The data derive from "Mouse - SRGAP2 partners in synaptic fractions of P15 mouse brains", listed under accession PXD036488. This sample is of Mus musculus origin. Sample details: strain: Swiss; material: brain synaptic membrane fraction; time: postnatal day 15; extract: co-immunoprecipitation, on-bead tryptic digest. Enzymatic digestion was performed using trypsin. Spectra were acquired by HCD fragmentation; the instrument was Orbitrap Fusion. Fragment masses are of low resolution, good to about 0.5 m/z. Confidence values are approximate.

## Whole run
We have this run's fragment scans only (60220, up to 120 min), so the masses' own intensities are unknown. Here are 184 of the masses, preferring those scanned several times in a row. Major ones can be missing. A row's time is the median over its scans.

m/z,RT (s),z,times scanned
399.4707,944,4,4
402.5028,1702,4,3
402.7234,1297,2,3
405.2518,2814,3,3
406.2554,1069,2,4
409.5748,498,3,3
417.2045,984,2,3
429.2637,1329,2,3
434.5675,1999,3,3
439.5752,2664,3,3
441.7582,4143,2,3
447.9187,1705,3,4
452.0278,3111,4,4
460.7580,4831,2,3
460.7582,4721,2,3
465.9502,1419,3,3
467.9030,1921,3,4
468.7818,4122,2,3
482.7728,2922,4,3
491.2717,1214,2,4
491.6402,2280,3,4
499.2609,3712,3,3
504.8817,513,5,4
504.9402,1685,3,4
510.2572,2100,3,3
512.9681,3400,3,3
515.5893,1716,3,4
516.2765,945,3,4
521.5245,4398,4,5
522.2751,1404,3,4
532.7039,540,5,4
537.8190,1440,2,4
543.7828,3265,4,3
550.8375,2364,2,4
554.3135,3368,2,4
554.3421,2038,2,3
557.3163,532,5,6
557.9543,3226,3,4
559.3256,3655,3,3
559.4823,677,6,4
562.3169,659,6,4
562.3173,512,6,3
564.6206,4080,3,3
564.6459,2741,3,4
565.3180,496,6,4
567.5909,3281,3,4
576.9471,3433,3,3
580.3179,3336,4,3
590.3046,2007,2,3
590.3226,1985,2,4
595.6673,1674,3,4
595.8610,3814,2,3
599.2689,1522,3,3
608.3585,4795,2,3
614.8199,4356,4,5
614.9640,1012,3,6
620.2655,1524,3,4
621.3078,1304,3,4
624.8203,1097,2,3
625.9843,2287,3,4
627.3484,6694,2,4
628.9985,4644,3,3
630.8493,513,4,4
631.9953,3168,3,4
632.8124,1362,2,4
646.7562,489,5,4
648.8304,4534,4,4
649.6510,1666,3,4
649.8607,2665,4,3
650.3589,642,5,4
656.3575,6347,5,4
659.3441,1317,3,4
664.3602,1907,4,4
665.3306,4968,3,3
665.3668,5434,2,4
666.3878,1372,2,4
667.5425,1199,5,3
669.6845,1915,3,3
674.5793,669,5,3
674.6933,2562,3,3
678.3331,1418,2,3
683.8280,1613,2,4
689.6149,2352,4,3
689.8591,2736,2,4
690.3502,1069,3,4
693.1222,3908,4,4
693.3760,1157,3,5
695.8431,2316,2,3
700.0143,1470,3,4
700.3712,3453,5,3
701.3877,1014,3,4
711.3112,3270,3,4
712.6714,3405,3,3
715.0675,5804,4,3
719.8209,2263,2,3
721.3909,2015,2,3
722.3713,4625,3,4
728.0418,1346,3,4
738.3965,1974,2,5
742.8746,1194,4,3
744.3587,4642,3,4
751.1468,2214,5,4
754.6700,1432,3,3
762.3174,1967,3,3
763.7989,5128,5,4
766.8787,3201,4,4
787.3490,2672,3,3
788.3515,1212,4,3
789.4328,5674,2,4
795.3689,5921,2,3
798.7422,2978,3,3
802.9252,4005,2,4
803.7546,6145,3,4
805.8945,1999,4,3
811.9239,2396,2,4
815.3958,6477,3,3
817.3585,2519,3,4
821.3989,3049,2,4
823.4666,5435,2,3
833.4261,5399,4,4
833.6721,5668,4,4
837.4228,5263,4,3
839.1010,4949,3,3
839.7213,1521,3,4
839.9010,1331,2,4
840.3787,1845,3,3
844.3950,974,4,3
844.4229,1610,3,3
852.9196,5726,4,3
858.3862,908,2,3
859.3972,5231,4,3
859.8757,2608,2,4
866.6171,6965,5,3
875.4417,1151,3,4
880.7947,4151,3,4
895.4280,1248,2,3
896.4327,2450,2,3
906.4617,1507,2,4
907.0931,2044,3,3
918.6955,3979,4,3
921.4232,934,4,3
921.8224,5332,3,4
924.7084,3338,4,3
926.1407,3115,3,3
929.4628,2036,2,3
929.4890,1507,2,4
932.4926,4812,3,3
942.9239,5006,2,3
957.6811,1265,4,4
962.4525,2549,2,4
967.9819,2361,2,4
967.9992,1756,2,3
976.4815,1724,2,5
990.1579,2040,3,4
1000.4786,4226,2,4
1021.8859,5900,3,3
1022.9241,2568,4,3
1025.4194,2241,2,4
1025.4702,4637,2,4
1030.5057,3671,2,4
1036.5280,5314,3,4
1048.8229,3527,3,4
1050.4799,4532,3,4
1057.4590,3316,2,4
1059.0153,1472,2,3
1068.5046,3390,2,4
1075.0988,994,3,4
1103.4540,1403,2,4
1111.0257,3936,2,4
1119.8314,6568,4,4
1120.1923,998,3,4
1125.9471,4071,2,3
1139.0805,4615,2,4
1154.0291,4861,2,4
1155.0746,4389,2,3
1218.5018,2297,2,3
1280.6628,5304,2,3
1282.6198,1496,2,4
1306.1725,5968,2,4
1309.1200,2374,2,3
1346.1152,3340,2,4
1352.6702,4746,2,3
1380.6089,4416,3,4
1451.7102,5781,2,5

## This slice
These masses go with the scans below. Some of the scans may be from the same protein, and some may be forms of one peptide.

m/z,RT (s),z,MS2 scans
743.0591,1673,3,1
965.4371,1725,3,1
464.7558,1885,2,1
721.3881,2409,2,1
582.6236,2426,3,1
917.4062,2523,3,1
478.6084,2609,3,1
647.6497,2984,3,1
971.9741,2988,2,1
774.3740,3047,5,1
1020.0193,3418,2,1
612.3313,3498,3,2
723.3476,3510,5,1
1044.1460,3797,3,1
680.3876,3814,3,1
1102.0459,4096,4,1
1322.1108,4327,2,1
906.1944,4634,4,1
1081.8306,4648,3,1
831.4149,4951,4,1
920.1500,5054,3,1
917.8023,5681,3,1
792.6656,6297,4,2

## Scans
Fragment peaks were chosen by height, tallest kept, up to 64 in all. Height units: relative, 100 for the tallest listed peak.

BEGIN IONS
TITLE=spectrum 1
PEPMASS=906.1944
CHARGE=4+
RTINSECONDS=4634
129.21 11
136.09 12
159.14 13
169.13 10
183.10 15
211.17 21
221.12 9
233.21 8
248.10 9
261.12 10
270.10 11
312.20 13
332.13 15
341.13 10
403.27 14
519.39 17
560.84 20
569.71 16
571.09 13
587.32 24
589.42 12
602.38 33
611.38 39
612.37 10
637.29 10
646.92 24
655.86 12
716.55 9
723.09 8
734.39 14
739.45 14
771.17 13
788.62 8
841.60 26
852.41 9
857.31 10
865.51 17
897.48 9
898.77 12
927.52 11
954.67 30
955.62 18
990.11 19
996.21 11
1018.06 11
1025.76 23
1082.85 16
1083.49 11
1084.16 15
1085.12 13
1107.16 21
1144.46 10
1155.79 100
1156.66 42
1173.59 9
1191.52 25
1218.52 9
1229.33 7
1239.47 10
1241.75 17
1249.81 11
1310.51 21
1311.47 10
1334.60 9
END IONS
ID: RGGSPCIPAPCTTAPYAAPEPHLDVDTAVFPLETK (high, 90%)
Source protein: Spermatogenesis associated 13 (Spata13, E9Q3I3)
Ion assignments:
ion	m/z
a1+ or y1-H2O+	129.21
imm Y	136.09
y2+	248.10
b4-NH3+	341.13
y10++	560.84
b12++	571.09
y5+	587.32
y6+	734.39
y15++	841.60
y17++	954.67
y18++	990.11
y19++	1025.76
y20++	1107.16
b23++	1144.46
y21++	1155.79
y22++	1191.52
y23++ or b13+	1241.75
y12+	1334.60

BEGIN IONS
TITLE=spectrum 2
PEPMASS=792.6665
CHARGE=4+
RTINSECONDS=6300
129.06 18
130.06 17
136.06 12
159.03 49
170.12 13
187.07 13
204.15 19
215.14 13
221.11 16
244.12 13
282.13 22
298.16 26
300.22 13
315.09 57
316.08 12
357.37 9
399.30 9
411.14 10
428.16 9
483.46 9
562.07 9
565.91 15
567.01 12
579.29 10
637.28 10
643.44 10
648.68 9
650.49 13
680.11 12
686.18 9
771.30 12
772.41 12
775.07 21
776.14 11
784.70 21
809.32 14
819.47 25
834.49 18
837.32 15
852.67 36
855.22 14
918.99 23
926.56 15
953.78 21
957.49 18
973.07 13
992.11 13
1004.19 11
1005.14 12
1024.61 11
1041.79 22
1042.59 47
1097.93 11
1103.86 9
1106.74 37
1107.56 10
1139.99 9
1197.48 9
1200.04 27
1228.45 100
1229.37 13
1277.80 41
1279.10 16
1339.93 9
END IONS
ID: WQVSIVGWEGLDILDRSSELIHSGELTK (high, 90%)
Source protein: Spermatogenesis associated 13 (Spata13, E9Q3I3)
Ion assignments:
ion	m/z
y1-H2O+	129.06
imm W	159.03
b2-NH3+	298.16
b2+	315.09
y7+	771.30
y25+++	918.99
y17++	957.49
y20++	1106.74
y21++	1200.04
y22++	1228.45
y23++	1277.80
b24++	1339.93

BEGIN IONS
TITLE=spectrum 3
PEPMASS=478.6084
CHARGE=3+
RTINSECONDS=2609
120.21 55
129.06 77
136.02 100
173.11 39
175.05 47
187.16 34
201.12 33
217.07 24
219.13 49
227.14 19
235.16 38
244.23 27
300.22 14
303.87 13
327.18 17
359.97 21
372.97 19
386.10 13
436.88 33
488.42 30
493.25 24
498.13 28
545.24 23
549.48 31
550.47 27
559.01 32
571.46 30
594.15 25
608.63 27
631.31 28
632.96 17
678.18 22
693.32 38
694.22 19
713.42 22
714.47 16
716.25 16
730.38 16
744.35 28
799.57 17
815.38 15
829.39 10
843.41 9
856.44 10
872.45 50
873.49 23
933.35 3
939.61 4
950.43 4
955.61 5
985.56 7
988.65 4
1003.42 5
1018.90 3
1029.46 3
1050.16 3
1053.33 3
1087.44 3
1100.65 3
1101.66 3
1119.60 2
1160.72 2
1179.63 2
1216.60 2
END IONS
ID: VFSDIGAIQSLKR (very high, 99%)
Source protein: NAD(+) hydrolase SARM1 (Sarm1, Q6PDS3)
Ion assignments:
ion	m/z
imm F	120.21
y1+	175.05
a2+	219.13
y6++	372.97
y8++	436.88
y9++	493.25
y11++	594.15
y5+	631.31
y6+	744.35
y7+	815.38
y8+	872.45
y8+ isotope	873.49
y9+	985.56
y10+	1100.65

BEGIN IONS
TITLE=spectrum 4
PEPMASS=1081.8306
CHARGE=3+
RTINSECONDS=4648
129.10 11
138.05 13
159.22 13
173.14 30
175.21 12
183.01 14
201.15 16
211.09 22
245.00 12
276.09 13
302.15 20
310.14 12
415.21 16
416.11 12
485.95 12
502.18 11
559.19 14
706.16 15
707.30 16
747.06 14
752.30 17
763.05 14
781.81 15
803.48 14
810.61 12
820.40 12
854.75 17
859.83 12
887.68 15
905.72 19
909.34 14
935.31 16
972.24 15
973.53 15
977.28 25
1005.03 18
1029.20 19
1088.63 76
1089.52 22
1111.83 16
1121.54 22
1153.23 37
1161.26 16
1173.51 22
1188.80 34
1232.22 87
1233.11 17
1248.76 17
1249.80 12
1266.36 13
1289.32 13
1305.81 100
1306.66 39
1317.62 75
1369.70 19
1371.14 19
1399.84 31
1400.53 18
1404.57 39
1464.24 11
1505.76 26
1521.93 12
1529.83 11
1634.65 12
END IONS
ID: SIDEGMFSAEPYLRLESGGSSGGYGAYAAGSR picked at isotope +1 (very high, 99%)
Source protein: SH3 and multiple ankyrin repeat domains protein 1 (Shank1, D3YZU1)
Ion assignments:
ion	m/z
a2+	173.14
y1+	175.21
b2-H2O+	183.01
b2+	201.15
y2-NH3+	245.00
y3-NH3+	302.15
b5+	502.18
y8+	752.30
y10+	972.24
y11+	1029.20
y22++	1088.63
y23++	1153.23
y24++	1188.80
y25++	1232.22
y26++	1305.81
y15+	1317.62
y27++	1371.14
y28++	1399.84
y16+	1404.57
y29++	1464.24
y30++	1521.93

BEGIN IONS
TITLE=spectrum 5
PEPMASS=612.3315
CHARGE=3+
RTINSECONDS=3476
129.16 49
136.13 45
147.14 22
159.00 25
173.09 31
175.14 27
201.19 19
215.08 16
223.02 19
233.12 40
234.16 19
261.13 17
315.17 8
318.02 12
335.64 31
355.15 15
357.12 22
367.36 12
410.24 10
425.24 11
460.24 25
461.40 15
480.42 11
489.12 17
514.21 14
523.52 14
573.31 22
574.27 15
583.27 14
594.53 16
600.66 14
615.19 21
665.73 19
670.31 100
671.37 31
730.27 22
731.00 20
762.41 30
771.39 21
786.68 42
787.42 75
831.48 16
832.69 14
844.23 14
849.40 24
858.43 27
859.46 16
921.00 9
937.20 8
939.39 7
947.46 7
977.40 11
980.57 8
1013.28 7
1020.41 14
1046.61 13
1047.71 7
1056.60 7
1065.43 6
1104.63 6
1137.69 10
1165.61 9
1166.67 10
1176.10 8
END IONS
ID: LRPFTFSQSTPIGLDR (very high, 99%)
Source protein: Spermatogenesis associated 13 (Spata13, E9Q3I3)
Ion assignments:
ion	m/z
y1+	175.14
y6++	335.64
b3+	367.36
b7++	425.24
y4+	460.24
b8-H2O++	480.42
b8++	489.12
b4+	514.21
y5+	573.31
b10++	583.27
b5+	615.19
y6+	670.31
y6+ isotope	671.37
b6+	762.41
y7+	771.39
b7+	849.40
y8+	858.43
y8+ isotope	859.46
b8+	977.40
y10-NH3+	1056.60
b10+	1165.61

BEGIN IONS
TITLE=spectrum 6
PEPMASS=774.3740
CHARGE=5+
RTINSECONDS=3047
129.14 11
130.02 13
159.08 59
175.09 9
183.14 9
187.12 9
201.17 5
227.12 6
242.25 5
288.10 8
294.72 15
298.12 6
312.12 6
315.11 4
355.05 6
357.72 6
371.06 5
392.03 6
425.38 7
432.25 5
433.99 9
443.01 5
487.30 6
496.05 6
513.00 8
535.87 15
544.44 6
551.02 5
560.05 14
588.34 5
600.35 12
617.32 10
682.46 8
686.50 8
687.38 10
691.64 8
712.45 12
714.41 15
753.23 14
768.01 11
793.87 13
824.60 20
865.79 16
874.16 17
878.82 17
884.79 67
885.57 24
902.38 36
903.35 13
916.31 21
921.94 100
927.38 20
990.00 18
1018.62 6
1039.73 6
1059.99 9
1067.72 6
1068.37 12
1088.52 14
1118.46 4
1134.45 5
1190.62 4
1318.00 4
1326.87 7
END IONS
ID: TRQTLNSTWQGTDLMHNHVLADDDQSSLDSLGRR (very high, 99%)
Source protein: Rho guanine nucleotide exchange factor 7 (Arhgef7, Q9ES28)
Ion assignments:
ion	m/z
b2++	130.02
imm W	159.08
y1+	175.09
y5++	294.72
b6++	357.72
b4+	487.30
y10++	560.05
y5+	588.34
b5+	600.35
y11++	617.32
y19+++	712.45
b6+	714.41
y14++	768.01
y21+++	793.87
y15++	824.60
y23+++	865.79
y16++	874.16
y24+++	884.79
b8+	902.38
b8+ isotope	903.35
y19++	1068.37
b9+	1088.52
y10+	1118.46
y24++	1326.87

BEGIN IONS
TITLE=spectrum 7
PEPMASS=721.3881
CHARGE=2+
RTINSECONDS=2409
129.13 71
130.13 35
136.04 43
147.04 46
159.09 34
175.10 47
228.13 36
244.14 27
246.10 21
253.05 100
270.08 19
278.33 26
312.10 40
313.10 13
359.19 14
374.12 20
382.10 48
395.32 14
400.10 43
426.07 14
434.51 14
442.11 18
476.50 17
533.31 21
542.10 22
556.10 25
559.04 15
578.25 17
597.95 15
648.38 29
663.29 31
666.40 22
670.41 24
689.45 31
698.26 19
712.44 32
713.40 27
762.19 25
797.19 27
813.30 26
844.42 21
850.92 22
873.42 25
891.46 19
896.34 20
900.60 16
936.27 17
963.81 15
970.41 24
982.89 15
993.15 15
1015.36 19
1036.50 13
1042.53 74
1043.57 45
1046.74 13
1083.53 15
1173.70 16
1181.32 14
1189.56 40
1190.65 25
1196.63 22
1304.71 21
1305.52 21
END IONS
ID: HDFPTSSPTLLVK (very high, 99%)
Source protein: U2 small nuclear ribonucleoprotein auxiliary factor 35 kDa subunit-related protein 2-like (Zrsr2-ps1, Q64707)
Ion assignments:
ion	m/z
y1-H2O+	129.13
y1+	147.04
y2-H2O+	228.13
y2+	246.10
b2+	253.05
y3+	359.19
b3-H2O+	382.10
b3+	400.10
b12++	648.38
y6+	670.41
p-H2O++	712.44
y8+	844.42
b9+	970.41
y10+	1042.53
y10+ isotope	1043.57
b10+	1083.53
y11+	1189.56
y11+ isotope	1190.65
b11+	1196.63
y12+	1304.71
y12+ isotope	1305.52

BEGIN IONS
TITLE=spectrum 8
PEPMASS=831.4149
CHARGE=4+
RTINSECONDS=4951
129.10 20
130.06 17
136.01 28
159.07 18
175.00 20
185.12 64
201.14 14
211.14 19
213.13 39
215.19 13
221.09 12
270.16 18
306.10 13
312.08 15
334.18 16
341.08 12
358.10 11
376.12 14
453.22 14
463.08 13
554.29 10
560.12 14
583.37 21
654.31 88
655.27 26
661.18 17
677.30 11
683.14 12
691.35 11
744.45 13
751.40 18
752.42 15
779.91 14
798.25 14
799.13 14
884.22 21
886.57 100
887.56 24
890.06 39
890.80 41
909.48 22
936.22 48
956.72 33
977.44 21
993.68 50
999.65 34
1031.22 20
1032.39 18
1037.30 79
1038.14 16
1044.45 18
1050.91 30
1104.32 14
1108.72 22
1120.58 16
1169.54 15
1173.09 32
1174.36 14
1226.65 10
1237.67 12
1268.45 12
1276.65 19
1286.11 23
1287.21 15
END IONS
ID: LRALEAPPEEDDDVSANEELAERLLEIER picked at isotope +1 (high, 90%)
Source protein: U2 small nuclear ribonucleoprotein auxiliary factor 35 kDa subunit-related protein 2-like (Zrsr2-ps1, Q64707)
Ion assignments:
ion	m/z
y1+	175.00
b2+	270.16
b3+	341.08
b7++	376.12
b5+	583.37
b6+	654.31
b6+ isotope	655.27
b7+	751.40
y15++	886.57
y23+++	890.06
y16++	936.22
y25+++	956.72
b9+	977.44
y17++	993.68
y18++	1050.91
y19++	1108.72
y20++	1173.09
y21++	1237.67
y22++	1286.11

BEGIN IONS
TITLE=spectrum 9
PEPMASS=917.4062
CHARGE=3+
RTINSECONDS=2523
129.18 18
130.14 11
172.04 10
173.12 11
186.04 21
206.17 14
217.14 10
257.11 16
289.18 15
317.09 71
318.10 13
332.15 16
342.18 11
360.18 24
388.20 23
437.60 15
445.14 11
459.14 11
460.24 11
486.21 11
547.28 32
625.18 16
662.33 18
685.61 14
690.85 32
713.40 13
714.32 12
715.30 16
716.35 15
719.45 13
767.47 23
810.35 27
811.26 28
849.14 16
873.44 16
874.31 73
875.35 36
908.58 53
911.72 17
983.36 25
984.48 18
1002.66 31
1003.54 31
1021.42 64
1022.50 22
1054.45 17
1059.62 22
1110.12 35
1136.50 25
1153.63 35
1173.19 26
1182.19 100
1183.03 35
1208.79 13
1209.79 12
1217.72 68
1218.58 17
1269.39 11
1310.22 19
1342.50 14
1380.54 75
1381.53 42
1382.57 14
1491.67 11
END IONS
ID: MGQAGSTISNSHAQPFDFPDDSQNAK (very high, 99%)
Source protein: Gap junction alpha-1 protein (Gja1, P23242)
Ion assignments:
ion	m/z
a3+	289.18
b3+	317.09
y3+	332.15
a4+	360.18
b4+	388.20
y8++	437.60
b5+	445.14
y4+	460.24
y5+	547.28
y6+	662.33
y12++	690.85
y8+	874.31
y8+ isotope	875.35
p-H2O+++	911.72
y18++	1002.66
y9+	1021.42
y9+ isotope	1022.50
y19++	1059.62
y20++	1110.12
y10+	1136.50
y21++	1153.63
y22-H2O++	1173.19
y22++	1182.19
y23++	1217.72
y25++	1310.22
y12+	1380.54
y12+ isotope	1381.53

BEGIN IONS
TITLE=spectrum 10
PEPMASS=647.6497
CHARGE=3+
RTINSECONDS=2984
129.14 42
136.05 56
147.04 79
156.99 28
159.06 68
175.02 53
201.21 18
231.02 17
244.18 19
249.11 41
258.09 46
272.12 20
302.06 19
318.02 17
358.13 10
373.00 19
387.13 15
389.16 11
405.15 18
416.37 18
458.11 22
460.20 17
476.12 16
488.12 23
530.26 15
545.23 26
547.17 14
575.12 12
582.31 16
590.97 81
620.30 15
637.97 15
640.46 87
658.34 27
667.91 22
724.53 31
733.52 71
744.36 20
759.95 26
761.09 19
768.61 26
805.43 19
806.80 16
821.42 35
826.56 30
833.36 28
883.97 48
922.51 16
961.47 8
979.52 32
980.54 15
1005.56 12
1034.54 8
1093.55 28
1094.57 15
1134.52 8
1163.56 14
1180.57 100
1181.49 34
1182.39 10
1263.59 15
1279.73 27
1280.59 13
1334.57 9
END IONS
ID: SSDDAWVSNGTYLELRK (very high, 99%)
Source protein: Oxysterol-binding protein-related protein 3 (Osbpl3, Q9DBS9)
Ion assignments:
ion	m/z
y1-H2O+	129.14
imm Y	136.05
y1+	147.04
b2-H2O+	156.99
imm W	159.06
b2+	175.02
b3-H2O+	272.12
b4-H2O+	387.13
b4+	405.15
y3+	416.37
b5-H2O+	458.11
b5+	476.12
y4+	545.23
y9++	547.17
y10++	590.97
y11++	640.46
y5+	658.34
y12-H2O++	724.53
y12++	733.52
y13-H2O++	759.95
y6+	821.42
y14++	826.56
y15++	883.97
y7+	922.51
y8-H2O+	961.47
y8+	979.52
y8+ isotope	980.54
y9+	1093.55
y9+ isotope	1094.57
y10-NH3+	1163.56
y10+	1180.57
y10+ isotope	1181.49
y11+	1279.73
y11+ isotope	1280.59

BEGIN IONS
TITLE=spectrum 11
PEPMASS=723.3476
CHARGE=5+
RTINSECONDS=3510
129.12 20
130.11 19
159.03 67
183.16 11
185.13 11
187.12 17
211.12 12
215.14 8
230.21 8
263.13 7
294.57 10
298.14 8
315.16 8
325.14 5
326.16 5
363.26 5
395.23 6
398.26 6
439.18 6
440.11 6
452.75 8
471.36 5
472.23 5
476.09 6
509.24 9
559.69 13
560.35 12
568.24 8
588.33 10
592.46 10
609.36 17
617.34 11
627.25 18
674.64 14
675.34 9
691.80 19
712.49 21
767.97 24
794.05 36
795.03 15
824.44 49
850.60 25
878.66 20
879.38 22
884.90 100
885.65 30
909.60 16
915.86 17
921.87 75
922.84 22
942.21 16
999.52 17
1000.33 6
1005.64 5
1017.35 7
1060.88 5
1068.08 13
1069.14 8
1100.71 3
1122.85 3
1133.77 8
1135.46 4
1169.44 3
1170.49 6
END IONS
ID: QTLNSTWQGTDLMHNHVLADDDQSSLDSLGRR picked at isotope +2 (high, 90%)
Source protein: Rho guanine nucleotide exchange factor 7 (Arhgef7, Q9ES28)
Ion assignments:
ion	m/z
imm W	159.03
b2+	230.21
a3+	315.16
b3-H2O+	325.14
b3-NH3+	326.16
b4-H2O+	439.18
b4-NH3+	440.11
y5+	588.33
y11++ or a6+	617.34
b6-H2O+	627.25
y19+++	712.49
y14++	767.97
y21+++	794.05
y15++	824.44
y24+++	884.90
y18++ or b9-NH3+	999.52
y19++	1068.08
y20++	1133.77

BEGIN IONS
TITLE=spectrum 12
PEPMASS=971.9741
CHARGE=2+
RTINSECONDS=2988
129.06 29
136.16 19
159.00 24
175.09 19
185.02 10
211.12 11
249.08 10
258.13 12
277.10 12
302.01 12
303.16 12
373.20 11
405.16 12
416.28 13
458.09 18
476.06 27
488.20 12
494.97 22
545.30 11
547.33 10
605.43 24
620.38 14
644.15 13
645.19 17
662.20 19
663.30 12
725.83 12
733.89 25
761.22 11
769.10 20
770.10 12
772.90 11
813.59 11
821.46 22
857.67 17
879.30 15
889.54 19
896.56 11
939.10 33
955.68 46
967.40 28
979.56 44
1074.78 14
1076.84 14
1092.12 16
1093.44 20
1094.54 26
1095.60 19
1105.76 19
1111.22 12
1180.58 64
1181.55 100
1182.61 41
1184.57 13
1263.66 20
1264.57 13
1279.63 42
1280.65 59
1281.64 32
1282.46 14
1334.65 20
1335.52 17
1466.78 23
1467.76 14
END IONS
ID: SSDDAWVSNGTYLELRK picked at isotope +2 (moderate, 65%); alternatively SSDDAWVSN(deam)GTYLELRK picked at isotope +1 (very low, 35%)
The extra dalton could be deamidation or an isotope peak.
Source protein: Oxysterol-binding protein-related protein 3 (Osbpl3, Q9DBS9)
Ion assignments (first sequence):
ion	m/z
y1-H2O+	129.06
imm Y	136.16
imm W	159.00
b2+	175.09
y2+	303.16
b4+	405.16
y3+	416.28
b5-H2O+	458.09
b5+	476.06
y4+	545.30
y9++	547.33
b6-H2O+	644.15
b6+	662.20
b7+	761.22
y13++	769.10
y6+	821.46
y8+	979.56
y9+	1093.44
y10+	1180.58
y11+	1279.63

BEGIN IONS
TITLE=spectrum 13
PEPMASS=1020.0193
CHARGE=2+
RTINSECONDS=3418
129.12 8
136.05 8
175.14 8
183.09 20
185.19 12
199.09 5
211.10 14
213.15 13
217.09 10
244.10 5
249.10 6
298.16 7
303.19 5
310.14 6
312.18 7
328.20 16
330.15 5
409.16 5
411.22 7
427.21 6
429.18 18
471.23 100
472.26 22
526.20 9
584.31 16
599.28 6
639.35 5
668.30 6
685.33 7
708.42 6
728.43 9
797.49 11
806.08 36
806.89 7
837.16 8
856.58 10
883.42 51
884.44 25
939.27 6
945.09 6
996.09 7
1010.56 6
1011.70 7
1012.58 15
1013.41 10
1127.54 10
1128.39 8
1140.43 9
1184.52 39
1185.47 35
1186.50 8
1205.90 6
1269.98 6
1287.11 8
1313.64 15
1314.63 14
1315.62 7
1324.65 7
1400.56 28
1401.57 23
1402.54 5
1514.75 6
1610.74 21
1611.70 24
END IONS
ID: VLDTPLSEGDEPTTLPAQR (very high, 99%)
Source protein: Spectrin beta chain (Sptb, Q3UGX2)
Ion assignments:
ion	m/z
y1+	175.14
a2+	185.19
b2+	213.15
y2+	303.19
b3-H2O+	310.14
b3+	328.20
b4-H2O+	411.22
b4+	429.18
y4+	471.23
y4+ isotope	472.26
b5+	526.20
y5+	584.31
b6+	639.35
y6-NH3+	668.30
y6+	685.33
b7-H2O+	708.42
y15++	806.08
y16++	856.58
y8+	883.42
y8+ isotope	884.44
y9+	1012.58
y9+ isotope	1013.41
y10+	1127.54
y10+ isotope	1128.39
y11+	1184.52
y11+ isotope	1185.47
y12+	1313.64
y12+ isotope	1314.63
y13+	1400.56
y13+ isotope	1401.57
y15+	1610.74
y15+ isotope	1611.70

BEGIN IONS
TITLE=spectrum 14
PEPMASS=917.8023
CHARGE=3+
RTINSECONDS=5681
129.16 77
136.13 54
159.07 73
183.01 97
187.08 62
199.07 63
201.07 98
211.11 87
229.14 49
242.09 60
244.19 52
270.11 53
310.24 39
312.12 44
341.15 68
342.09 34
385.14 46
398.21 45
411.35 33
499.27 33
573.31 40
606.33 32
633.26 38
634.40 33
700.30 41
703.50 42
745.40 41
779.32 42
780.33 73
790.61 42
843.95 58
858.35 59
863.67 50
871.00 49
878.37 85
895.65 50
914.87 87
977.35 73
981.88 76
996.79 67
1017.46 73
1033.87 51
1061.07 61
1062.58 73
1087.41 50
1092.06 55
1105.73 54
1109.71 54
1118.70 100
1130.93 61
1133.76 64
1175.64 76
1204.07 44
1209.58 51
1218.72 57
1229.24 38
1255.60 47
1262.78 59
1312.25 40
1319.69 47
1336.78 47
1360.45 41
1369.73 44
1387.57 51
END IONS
ID: LDSSLDEYLSLQEQLTDVEKLQGK (very high, 99%)
Source protein: Serine/threonine-protein kinase SMG1 (Smg1, Q8BKX6)
Ion assignments:
ion	m/z
imm Y	136.13
a2+	201.07
b2+	229.14
y5+	573.31
y15++	858.35
y16++	914.87
y17++	996.79
y9+	1017.46
y18++	1061.07
y19++	1118.70
y21++	1218.72
y23++	1319.69
y12+	1387.57

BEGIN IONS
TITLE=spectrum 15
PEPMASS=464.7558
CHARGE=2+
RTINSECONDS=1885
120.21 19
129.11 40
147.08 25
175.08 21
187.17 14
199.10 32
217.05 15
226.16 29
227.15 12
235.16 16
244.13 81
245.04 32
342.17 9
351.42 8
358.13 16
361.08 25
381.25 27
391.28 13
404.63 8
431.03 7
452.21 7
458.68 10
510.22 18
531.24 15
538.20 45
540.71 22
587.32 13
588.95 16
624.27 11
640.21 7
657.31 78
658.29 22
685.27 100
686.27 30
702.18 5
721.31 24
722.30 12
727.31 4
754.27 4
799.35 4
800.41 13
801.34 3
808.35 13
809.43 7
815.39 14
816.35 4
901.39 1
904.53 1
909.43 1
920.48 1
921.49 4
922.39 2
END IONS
ID: RFSFFPK (high, 90%)
Source protein: Spectrin beta chain (Sptb, Q3UGX2)
Ion assignments:
ion	m/z
a1+	129.11
y1+	147.08
y2-H2O+	226.16
y2+	244.13
y3+ or b3+	391.28
a4+	510.22
y4+	538.20
b5+	685.27
b5+ isotope	686.27

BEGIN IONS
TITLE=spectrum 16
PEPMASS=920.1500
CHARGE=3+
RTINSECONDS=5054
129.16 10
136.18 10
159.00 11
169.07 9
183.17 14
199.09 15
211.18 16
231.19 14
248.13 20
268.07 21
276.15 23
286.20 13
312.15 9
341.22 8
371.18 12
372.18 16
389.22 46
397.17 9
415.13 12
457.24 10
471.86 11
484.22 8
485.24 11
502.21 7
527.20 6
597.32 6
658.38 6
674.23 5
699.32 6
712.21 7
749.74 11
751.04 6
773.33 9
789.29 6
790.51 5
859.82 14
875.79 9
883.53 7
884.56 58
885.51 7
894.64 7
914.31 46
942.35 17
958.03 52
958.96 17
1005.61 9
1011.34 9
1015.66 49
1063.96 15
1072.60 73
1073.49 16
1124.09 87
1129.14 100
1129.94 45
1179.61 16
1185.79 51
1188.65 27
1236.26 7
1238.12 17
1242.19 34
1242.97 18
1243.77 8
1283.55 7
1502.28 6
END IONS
ID: QFLILNDFPSVNEAIDQRNQQLR (high, 90%)
Source protein: Mediator of RNA polymerase II transcription subunit 22 (Med22, Q62276)
Ion assignments:
ion	m/z
a2+	248.13
b2+	276.15
b3-H2O+	371.18
b3-NH3+	372.18
b3+	389.22
y7++	471.86
b4-H2O+	484.22
b4-NH3+	485.24
b4+	502.21
y4-NH3+	527.20
b5-H2O+	597.32
y5+	658.38
y15++	884.56
p-H2O+++	914.31
y7+	942.35
y16++	958.03
y17++	1015.66
y18++	1072.60
y19++	1129.14
y20++	1185.79
b21++	1236.26
y21++	1242.19
b22-H2O++	1283.55

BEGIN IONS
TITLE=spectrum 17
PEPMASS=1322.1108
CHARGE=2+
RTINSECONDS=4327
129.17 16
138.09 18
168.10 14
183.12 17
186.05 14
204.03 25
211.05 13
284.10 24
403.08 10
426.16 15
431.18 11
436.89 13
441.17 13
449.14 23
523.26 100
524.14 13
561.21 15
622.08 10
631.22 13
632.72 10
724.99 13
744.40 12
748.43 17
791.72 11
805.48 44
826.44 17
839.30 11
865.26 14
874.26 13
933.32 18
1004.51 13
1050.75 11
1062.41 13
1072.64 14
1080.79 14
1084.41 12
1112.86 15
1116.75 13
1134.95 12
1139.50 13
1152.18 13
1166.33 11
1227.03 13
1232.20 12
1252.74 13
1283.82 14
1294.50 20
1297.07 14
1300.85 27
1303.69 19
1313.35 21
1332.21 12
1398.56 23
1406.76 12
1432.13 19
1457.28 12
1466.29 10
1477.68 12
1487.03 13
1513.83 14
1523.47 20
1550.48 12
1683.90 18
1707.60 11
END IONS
ID: STLFLSTDAGDEDGGDSGLGPGAPPGPR (high, 90%)
Source protein: SH3 and multiple ankyrin repeat domains protein 1 (Shank1, D3YZU1)
Ion assignments:
ion	m/z
b3-H2O+	284.10
y4+	426.16
b4-H2O+	431.18
b4+	449.14
y5+	523.26
y5+ isotope	524.14
b6-H2O+	631.22
y8+	748.43
y9+	805.48
b8+	865.26
y12+	1062.41
p-H2O++	1313.35
y16+	1406.76
y19+ or b18-H2O+	1707.60

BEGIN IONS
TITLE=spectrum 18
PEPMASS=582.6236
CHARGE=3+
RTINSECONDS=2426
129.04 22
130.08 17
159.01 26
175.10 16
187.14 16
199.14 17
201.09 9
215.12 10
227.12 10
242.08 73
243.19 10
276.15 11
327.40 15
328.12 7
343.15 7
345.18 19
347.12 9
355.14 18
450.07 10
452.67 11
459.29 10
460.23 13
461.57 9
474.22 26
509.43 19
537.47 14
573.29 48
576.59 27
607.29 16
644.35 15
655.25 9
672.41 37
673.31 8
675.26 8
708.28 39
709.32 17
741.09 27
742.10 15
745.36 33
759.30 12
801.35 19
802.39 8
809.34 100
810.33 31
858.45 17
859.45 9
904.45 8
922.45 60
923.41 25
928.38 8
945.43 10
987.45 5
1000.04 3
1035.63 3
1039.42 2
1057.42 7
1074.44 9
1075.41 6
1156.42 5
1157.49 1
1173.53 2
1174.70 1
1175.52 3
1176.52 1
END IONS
ID: QGSRQDSWEVVEGLR (very high, 99%)
Source protein: Oxysterol-binding protein-related protein 3 (Osbpl3, Q9DBS9)
Ion assignments:
ion	m/z
imm W	159.01
y1+	175.10
b4++	215.12
y3-NH3+	328.12
y3+	345.18
y4+	474.22
y5+	573.29
p-H2O+++	576.59
b6-NH3+ or y6-NH3+	655.25
y6+	672.41
y6+ isotope	673.31
b7+	759.30
y7+	801.35
y7+ isotope	802.39
y14++	809.34
b8-NH3+	928.38
b8+	945.43
y8+	987.45
b9+ or y9+	1074.44
b10-NH3+	1156.42
b10-NH3+ isotope	1157.49
b10+	1173.53
b10+ isotope	1174.70

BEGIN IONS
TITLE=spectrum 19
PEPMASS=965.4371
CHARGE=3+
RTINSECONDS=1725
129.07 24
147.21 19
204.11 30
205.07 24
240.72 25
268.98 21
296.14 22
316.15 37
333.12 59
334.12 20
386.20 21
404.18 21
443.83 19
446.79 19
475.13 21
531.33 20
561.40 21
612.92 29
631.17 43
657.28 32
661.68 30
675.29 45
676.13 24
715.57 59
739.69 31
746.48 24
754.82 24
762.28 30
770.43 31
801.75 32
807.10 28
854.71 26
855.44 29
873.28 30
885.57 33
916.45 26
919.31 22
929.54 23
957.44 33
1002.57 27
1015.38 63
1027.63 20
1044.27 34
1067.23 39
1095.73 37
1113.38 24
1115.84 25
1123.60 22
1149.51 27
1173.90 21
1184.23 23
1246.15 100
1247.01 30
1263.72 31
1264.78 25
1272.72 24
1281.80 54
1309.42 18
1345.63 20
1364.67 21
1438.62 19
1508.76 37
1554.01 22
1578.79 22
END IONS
ID: M(ox)GQAGSTISNSHAQPFDFPDDSQNAKK (very high, 99%)
Source protein: Gap junction alpha-1 protein (Gja1, P23242)
Ion assignments:
ion	m/z
y1-H2O+	129.07
y1+	147.21
b3+	333.12
b4-H2O+	386.20
b4+	404.18
b7-H2O+	631.17
y6+	675.29
y6+ isotope	676.13
y13++	754.82
b8+	762.28
b16-H2O++	807.10
y15++ or y24+++	854.71
b17++	873.28
y26+++	916.45
y9+	1002.57
y19++	1067.23
y20++	1123.60
y10+	1149.51
y21++	1173.90
y23++	1246.15
y24-H2O++	1272.72
y24++	1281.80
y25++	1345.63
y13+	1508.76

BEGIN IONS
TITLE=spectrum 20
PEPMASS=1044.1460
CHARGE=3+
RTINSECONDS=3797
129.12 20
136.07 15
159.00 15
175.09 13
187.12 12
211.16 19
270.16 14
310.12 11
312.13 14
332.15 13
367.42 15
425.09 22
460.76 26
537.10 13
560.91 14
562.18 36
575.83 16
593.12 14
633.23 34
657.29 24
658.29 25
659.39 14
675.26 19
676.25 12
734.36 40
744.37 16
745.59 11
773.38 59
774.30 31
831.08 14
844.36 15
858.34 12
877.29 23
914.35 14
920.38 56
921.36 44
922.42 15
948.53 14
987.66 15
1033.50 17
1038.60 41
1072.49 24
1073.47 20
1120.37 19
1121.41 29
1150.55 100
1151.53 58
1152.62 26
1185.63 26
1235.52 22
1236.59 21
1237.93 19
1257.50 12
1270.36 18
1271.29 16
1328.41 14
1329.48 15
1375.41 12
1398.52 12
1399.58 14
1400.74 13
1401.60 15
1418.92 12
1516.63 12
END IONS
ID: SSLSRLEPSDLSEDSEYDSIWTAHSYR (very high, 99%)
Source protein: Rho guanine nucleotide exchange factor 7 (Arhgef7, Q9ES28)
Ion assignments:
ion	m/z
imm Y	136.07
imm W	159.00
y1+	175.09
b3-H2O+	270.16
y3+	425.09
y7++	460.76
y9++	560.91
y4+	562.18
y5+	633.23
y6+	734.36
b7+	773.38
b7+ isotope	774.30
b16-NH3++ or b16-H2O++	858.34
y7+	920.38
b17++ or y24+++	948.53
y8+	1033.50
b10+	1072.49
b10+ isotope	1073.47
y9+	1120.37
b11+	1185.63
y10+	1235.52
y10+ isotope	1236.59
y11+	1398.52
b13+	1401.60
b14+	1516.63

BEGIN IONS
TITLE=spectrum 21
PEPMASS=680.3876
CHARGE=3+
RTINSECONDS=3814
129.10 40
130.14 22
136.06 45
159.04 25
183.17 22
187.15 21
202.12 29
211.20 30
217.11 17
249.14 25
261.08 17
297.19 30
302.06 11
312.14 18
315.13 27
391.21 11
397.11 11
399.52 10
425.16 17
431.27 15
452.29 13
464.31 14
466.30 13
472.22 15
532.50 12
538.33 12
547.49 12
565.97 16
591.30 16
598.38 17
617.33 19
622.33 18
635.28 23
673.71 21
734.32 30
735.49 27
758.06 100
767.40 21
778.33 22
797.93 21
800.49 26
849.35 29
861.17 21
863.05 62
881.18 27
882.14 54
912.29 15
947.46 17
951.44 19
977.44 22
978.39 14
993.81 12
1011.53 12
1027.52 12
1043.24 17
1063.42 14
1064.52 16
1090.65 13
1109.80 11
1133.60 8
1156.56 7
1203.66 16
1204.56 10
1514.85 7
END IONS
ID: NSIPIPTIIIKAPSTSSSGR (very high, 99%)
Source protein: SH3 and multiple ankyrin repeat domains protein 1 (Shank1, D3YZU1)
Ion assignments:
ion	m/z
b2+	202.12
b3-H2O+	297.19
y3-NH3+	302.06
b3+	315.13
y9++	425.16
b6+	622.33
y15++	758.06
y8+	778.33
y9+	849.35
b17++	861.17
y17++	863.05
y10+	977.44
y10+ isotope	978.39
y11+	1090.65
y12+	1203.66
y12+ isotope	1204.56
y15+	1514.85

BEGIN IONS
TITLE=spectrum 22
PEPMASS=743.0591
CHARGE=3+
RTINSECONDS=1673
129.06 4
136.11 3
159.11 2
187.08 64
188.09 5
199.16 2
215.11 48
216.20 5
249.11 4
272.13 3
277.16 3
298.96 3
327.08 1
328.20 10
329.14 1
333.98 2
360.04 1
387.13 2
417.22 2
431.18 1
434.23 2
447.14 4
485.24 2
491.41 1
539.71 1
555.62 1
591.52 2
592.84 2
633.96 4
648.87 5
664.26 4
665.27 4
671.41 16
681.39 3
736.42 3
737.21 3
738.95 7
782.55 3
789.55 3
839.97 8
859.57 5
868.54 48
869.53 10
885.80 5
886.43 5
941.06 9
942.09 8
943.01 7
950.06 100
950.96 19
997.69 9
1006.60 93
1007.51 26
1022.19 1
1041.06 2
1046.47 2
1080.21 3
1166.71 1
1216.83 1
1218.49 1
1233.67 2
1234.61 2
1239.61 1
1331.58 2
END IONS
ID: unassigned

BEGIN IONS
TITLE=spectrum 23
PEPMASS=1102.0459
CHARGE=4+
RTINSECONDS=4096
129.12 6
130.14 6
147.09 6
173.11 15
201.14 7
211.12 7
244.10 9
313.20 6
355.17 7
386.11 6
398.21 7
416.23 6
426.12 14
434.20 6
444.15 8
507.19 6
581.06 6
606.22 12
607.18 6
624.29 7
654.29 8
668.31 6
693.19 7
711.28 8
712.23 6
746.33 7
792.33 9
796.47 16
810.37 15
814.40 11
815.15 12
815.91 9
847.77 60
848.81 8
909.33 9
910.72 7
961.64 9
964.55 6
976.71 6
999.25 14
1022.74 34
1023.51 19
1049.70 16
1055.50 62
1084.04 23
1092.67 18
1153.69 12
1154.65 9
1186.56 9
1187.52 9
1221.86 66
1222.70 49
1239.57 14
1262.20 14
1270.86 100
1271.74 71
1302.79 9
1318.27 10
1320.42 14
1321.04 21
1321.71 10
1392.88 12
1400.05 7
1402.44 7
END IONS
ID: unassigned

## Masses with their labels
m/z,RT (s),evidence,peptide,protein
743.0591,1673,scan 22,unassigned,-
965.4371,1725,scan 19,M(ox)GQAGSTISNSHAQPFDFPDDSQNAKK,Gja1
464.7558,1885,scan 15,RFSFFPK,Sptb
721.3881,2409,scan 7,HDFPTSSPTLLVK,Zrsr2-ps1
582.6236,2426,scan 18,QGSRQDSWEVVEGLR,Osbpl3
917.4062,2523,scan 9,MGQAGSTISNSHAQPFDFPDDSQNAK,Gja1
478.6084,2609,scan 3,VFSDIGAIQSLKR,Sarm1
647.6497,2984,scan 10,SSDDAWVSNGTYLELRK,Osbpl3
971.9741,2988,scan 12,SSDDAWVSNGTYLELRK picked at isotope +2 (uncertain),Osbpl3
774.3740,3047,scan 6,TRQTLNSTWQGTDLMHNHVLADDDQSSLDSLGRR,Arhgef7
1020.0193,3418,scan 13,VLDTPLSEGDEPTTLPAQR,Sptb
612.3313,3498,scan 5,LRPFTFSQSTPIGLDR,Spata13
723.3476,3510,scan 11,QTLNSTWQGTDLMHNHVLADDDQSSLDSLGRR picked at isotope +2,Arhgef7
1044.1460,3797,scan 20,SSLSRLEPSDLSEDSEYDSIWTAHSYR,Arhgef7
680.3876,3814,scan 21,NSIPIPTIIIKAPSTSSSGR,Shank1
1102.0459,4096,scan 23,unassigned,-
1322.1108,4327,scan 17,STLFLSTDAGDEDGGDSGLGPGAPPGPR,Shank1
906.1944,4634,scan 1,RGGSPCIPAPCTTAPYAAPEPHLDVDTAVFPLETK,Spata13
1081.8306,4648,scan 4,SIDEGMFSAEPYLRLESGGSSGGYGAYAAGSR picked at isotope +1,Shank1
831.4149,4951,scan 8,LRALEAPPEEDDDVSANEELAERLLEIER picked at isotope +1,Zrsr2-ps1
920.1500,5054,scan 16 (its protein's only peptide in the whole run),QFLILNDFPSVNEAIDQRNQQLR,Med22 (rests on one peptide)
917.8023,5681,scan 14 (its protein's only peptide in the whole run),LDSSLDEYLSLQEQLTDVEKLQGK,Smg1 (rests on one peptide)
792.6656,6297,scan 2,WQVSIVGWEGLDILDRSSELIHSGELTK,Spata13

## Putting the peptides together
- Scans 1, 2 and 5: 3 peptides of Spermatogenesis associated 13 (Spata13, E9Q3I3). These scans cover residues 350-384, 662-677 and 1029-1056 of its 1244 residues.
- Scans 4, 17 and 21: 3 peptides of SH3 and multiple ankyrin repeat domains protein 1 (Shank1, D3YZU1). These scans cover residues 1158-1177, 1258-1285 and 1291-1322 of its 2167 residues.
- Scans 6, 11 and 20: 3 peptides of Rho guanine nucleotide exchange factor 7 (Arhgef7, Q9ES28). These scans cover residues 705-765 of its 862 residues.
- Scans 7 and 8: 2 peptides of U2 small nuclear ribonucleoprotein auxiliary factor 35 kDa subunit-related protein 2-like (Zrsr2-ps1, Q64707). These scans cover residues 36-64 and 182-194 of its 428 residues.
- Scans 9 and 19: 2 peptides of Gap junction alpha-1 protein (Gja1, P23242). These scans cover residues 320-346 of its 382 residues.
- Scans 10, 12 and 18: 2 peptides of Oxysterol-binding protein-related protein 3 (Osbpl3, Q9DBS9). These scans cover residues 27-41 and 826-842 of its 855 residues.
- Scans 13 and 15: 2 peptides of Spectrin beta chain (Sptb, Q3UGX2). These scans cover residues 2156-2174 and 2321-2327 of its 2329 residues.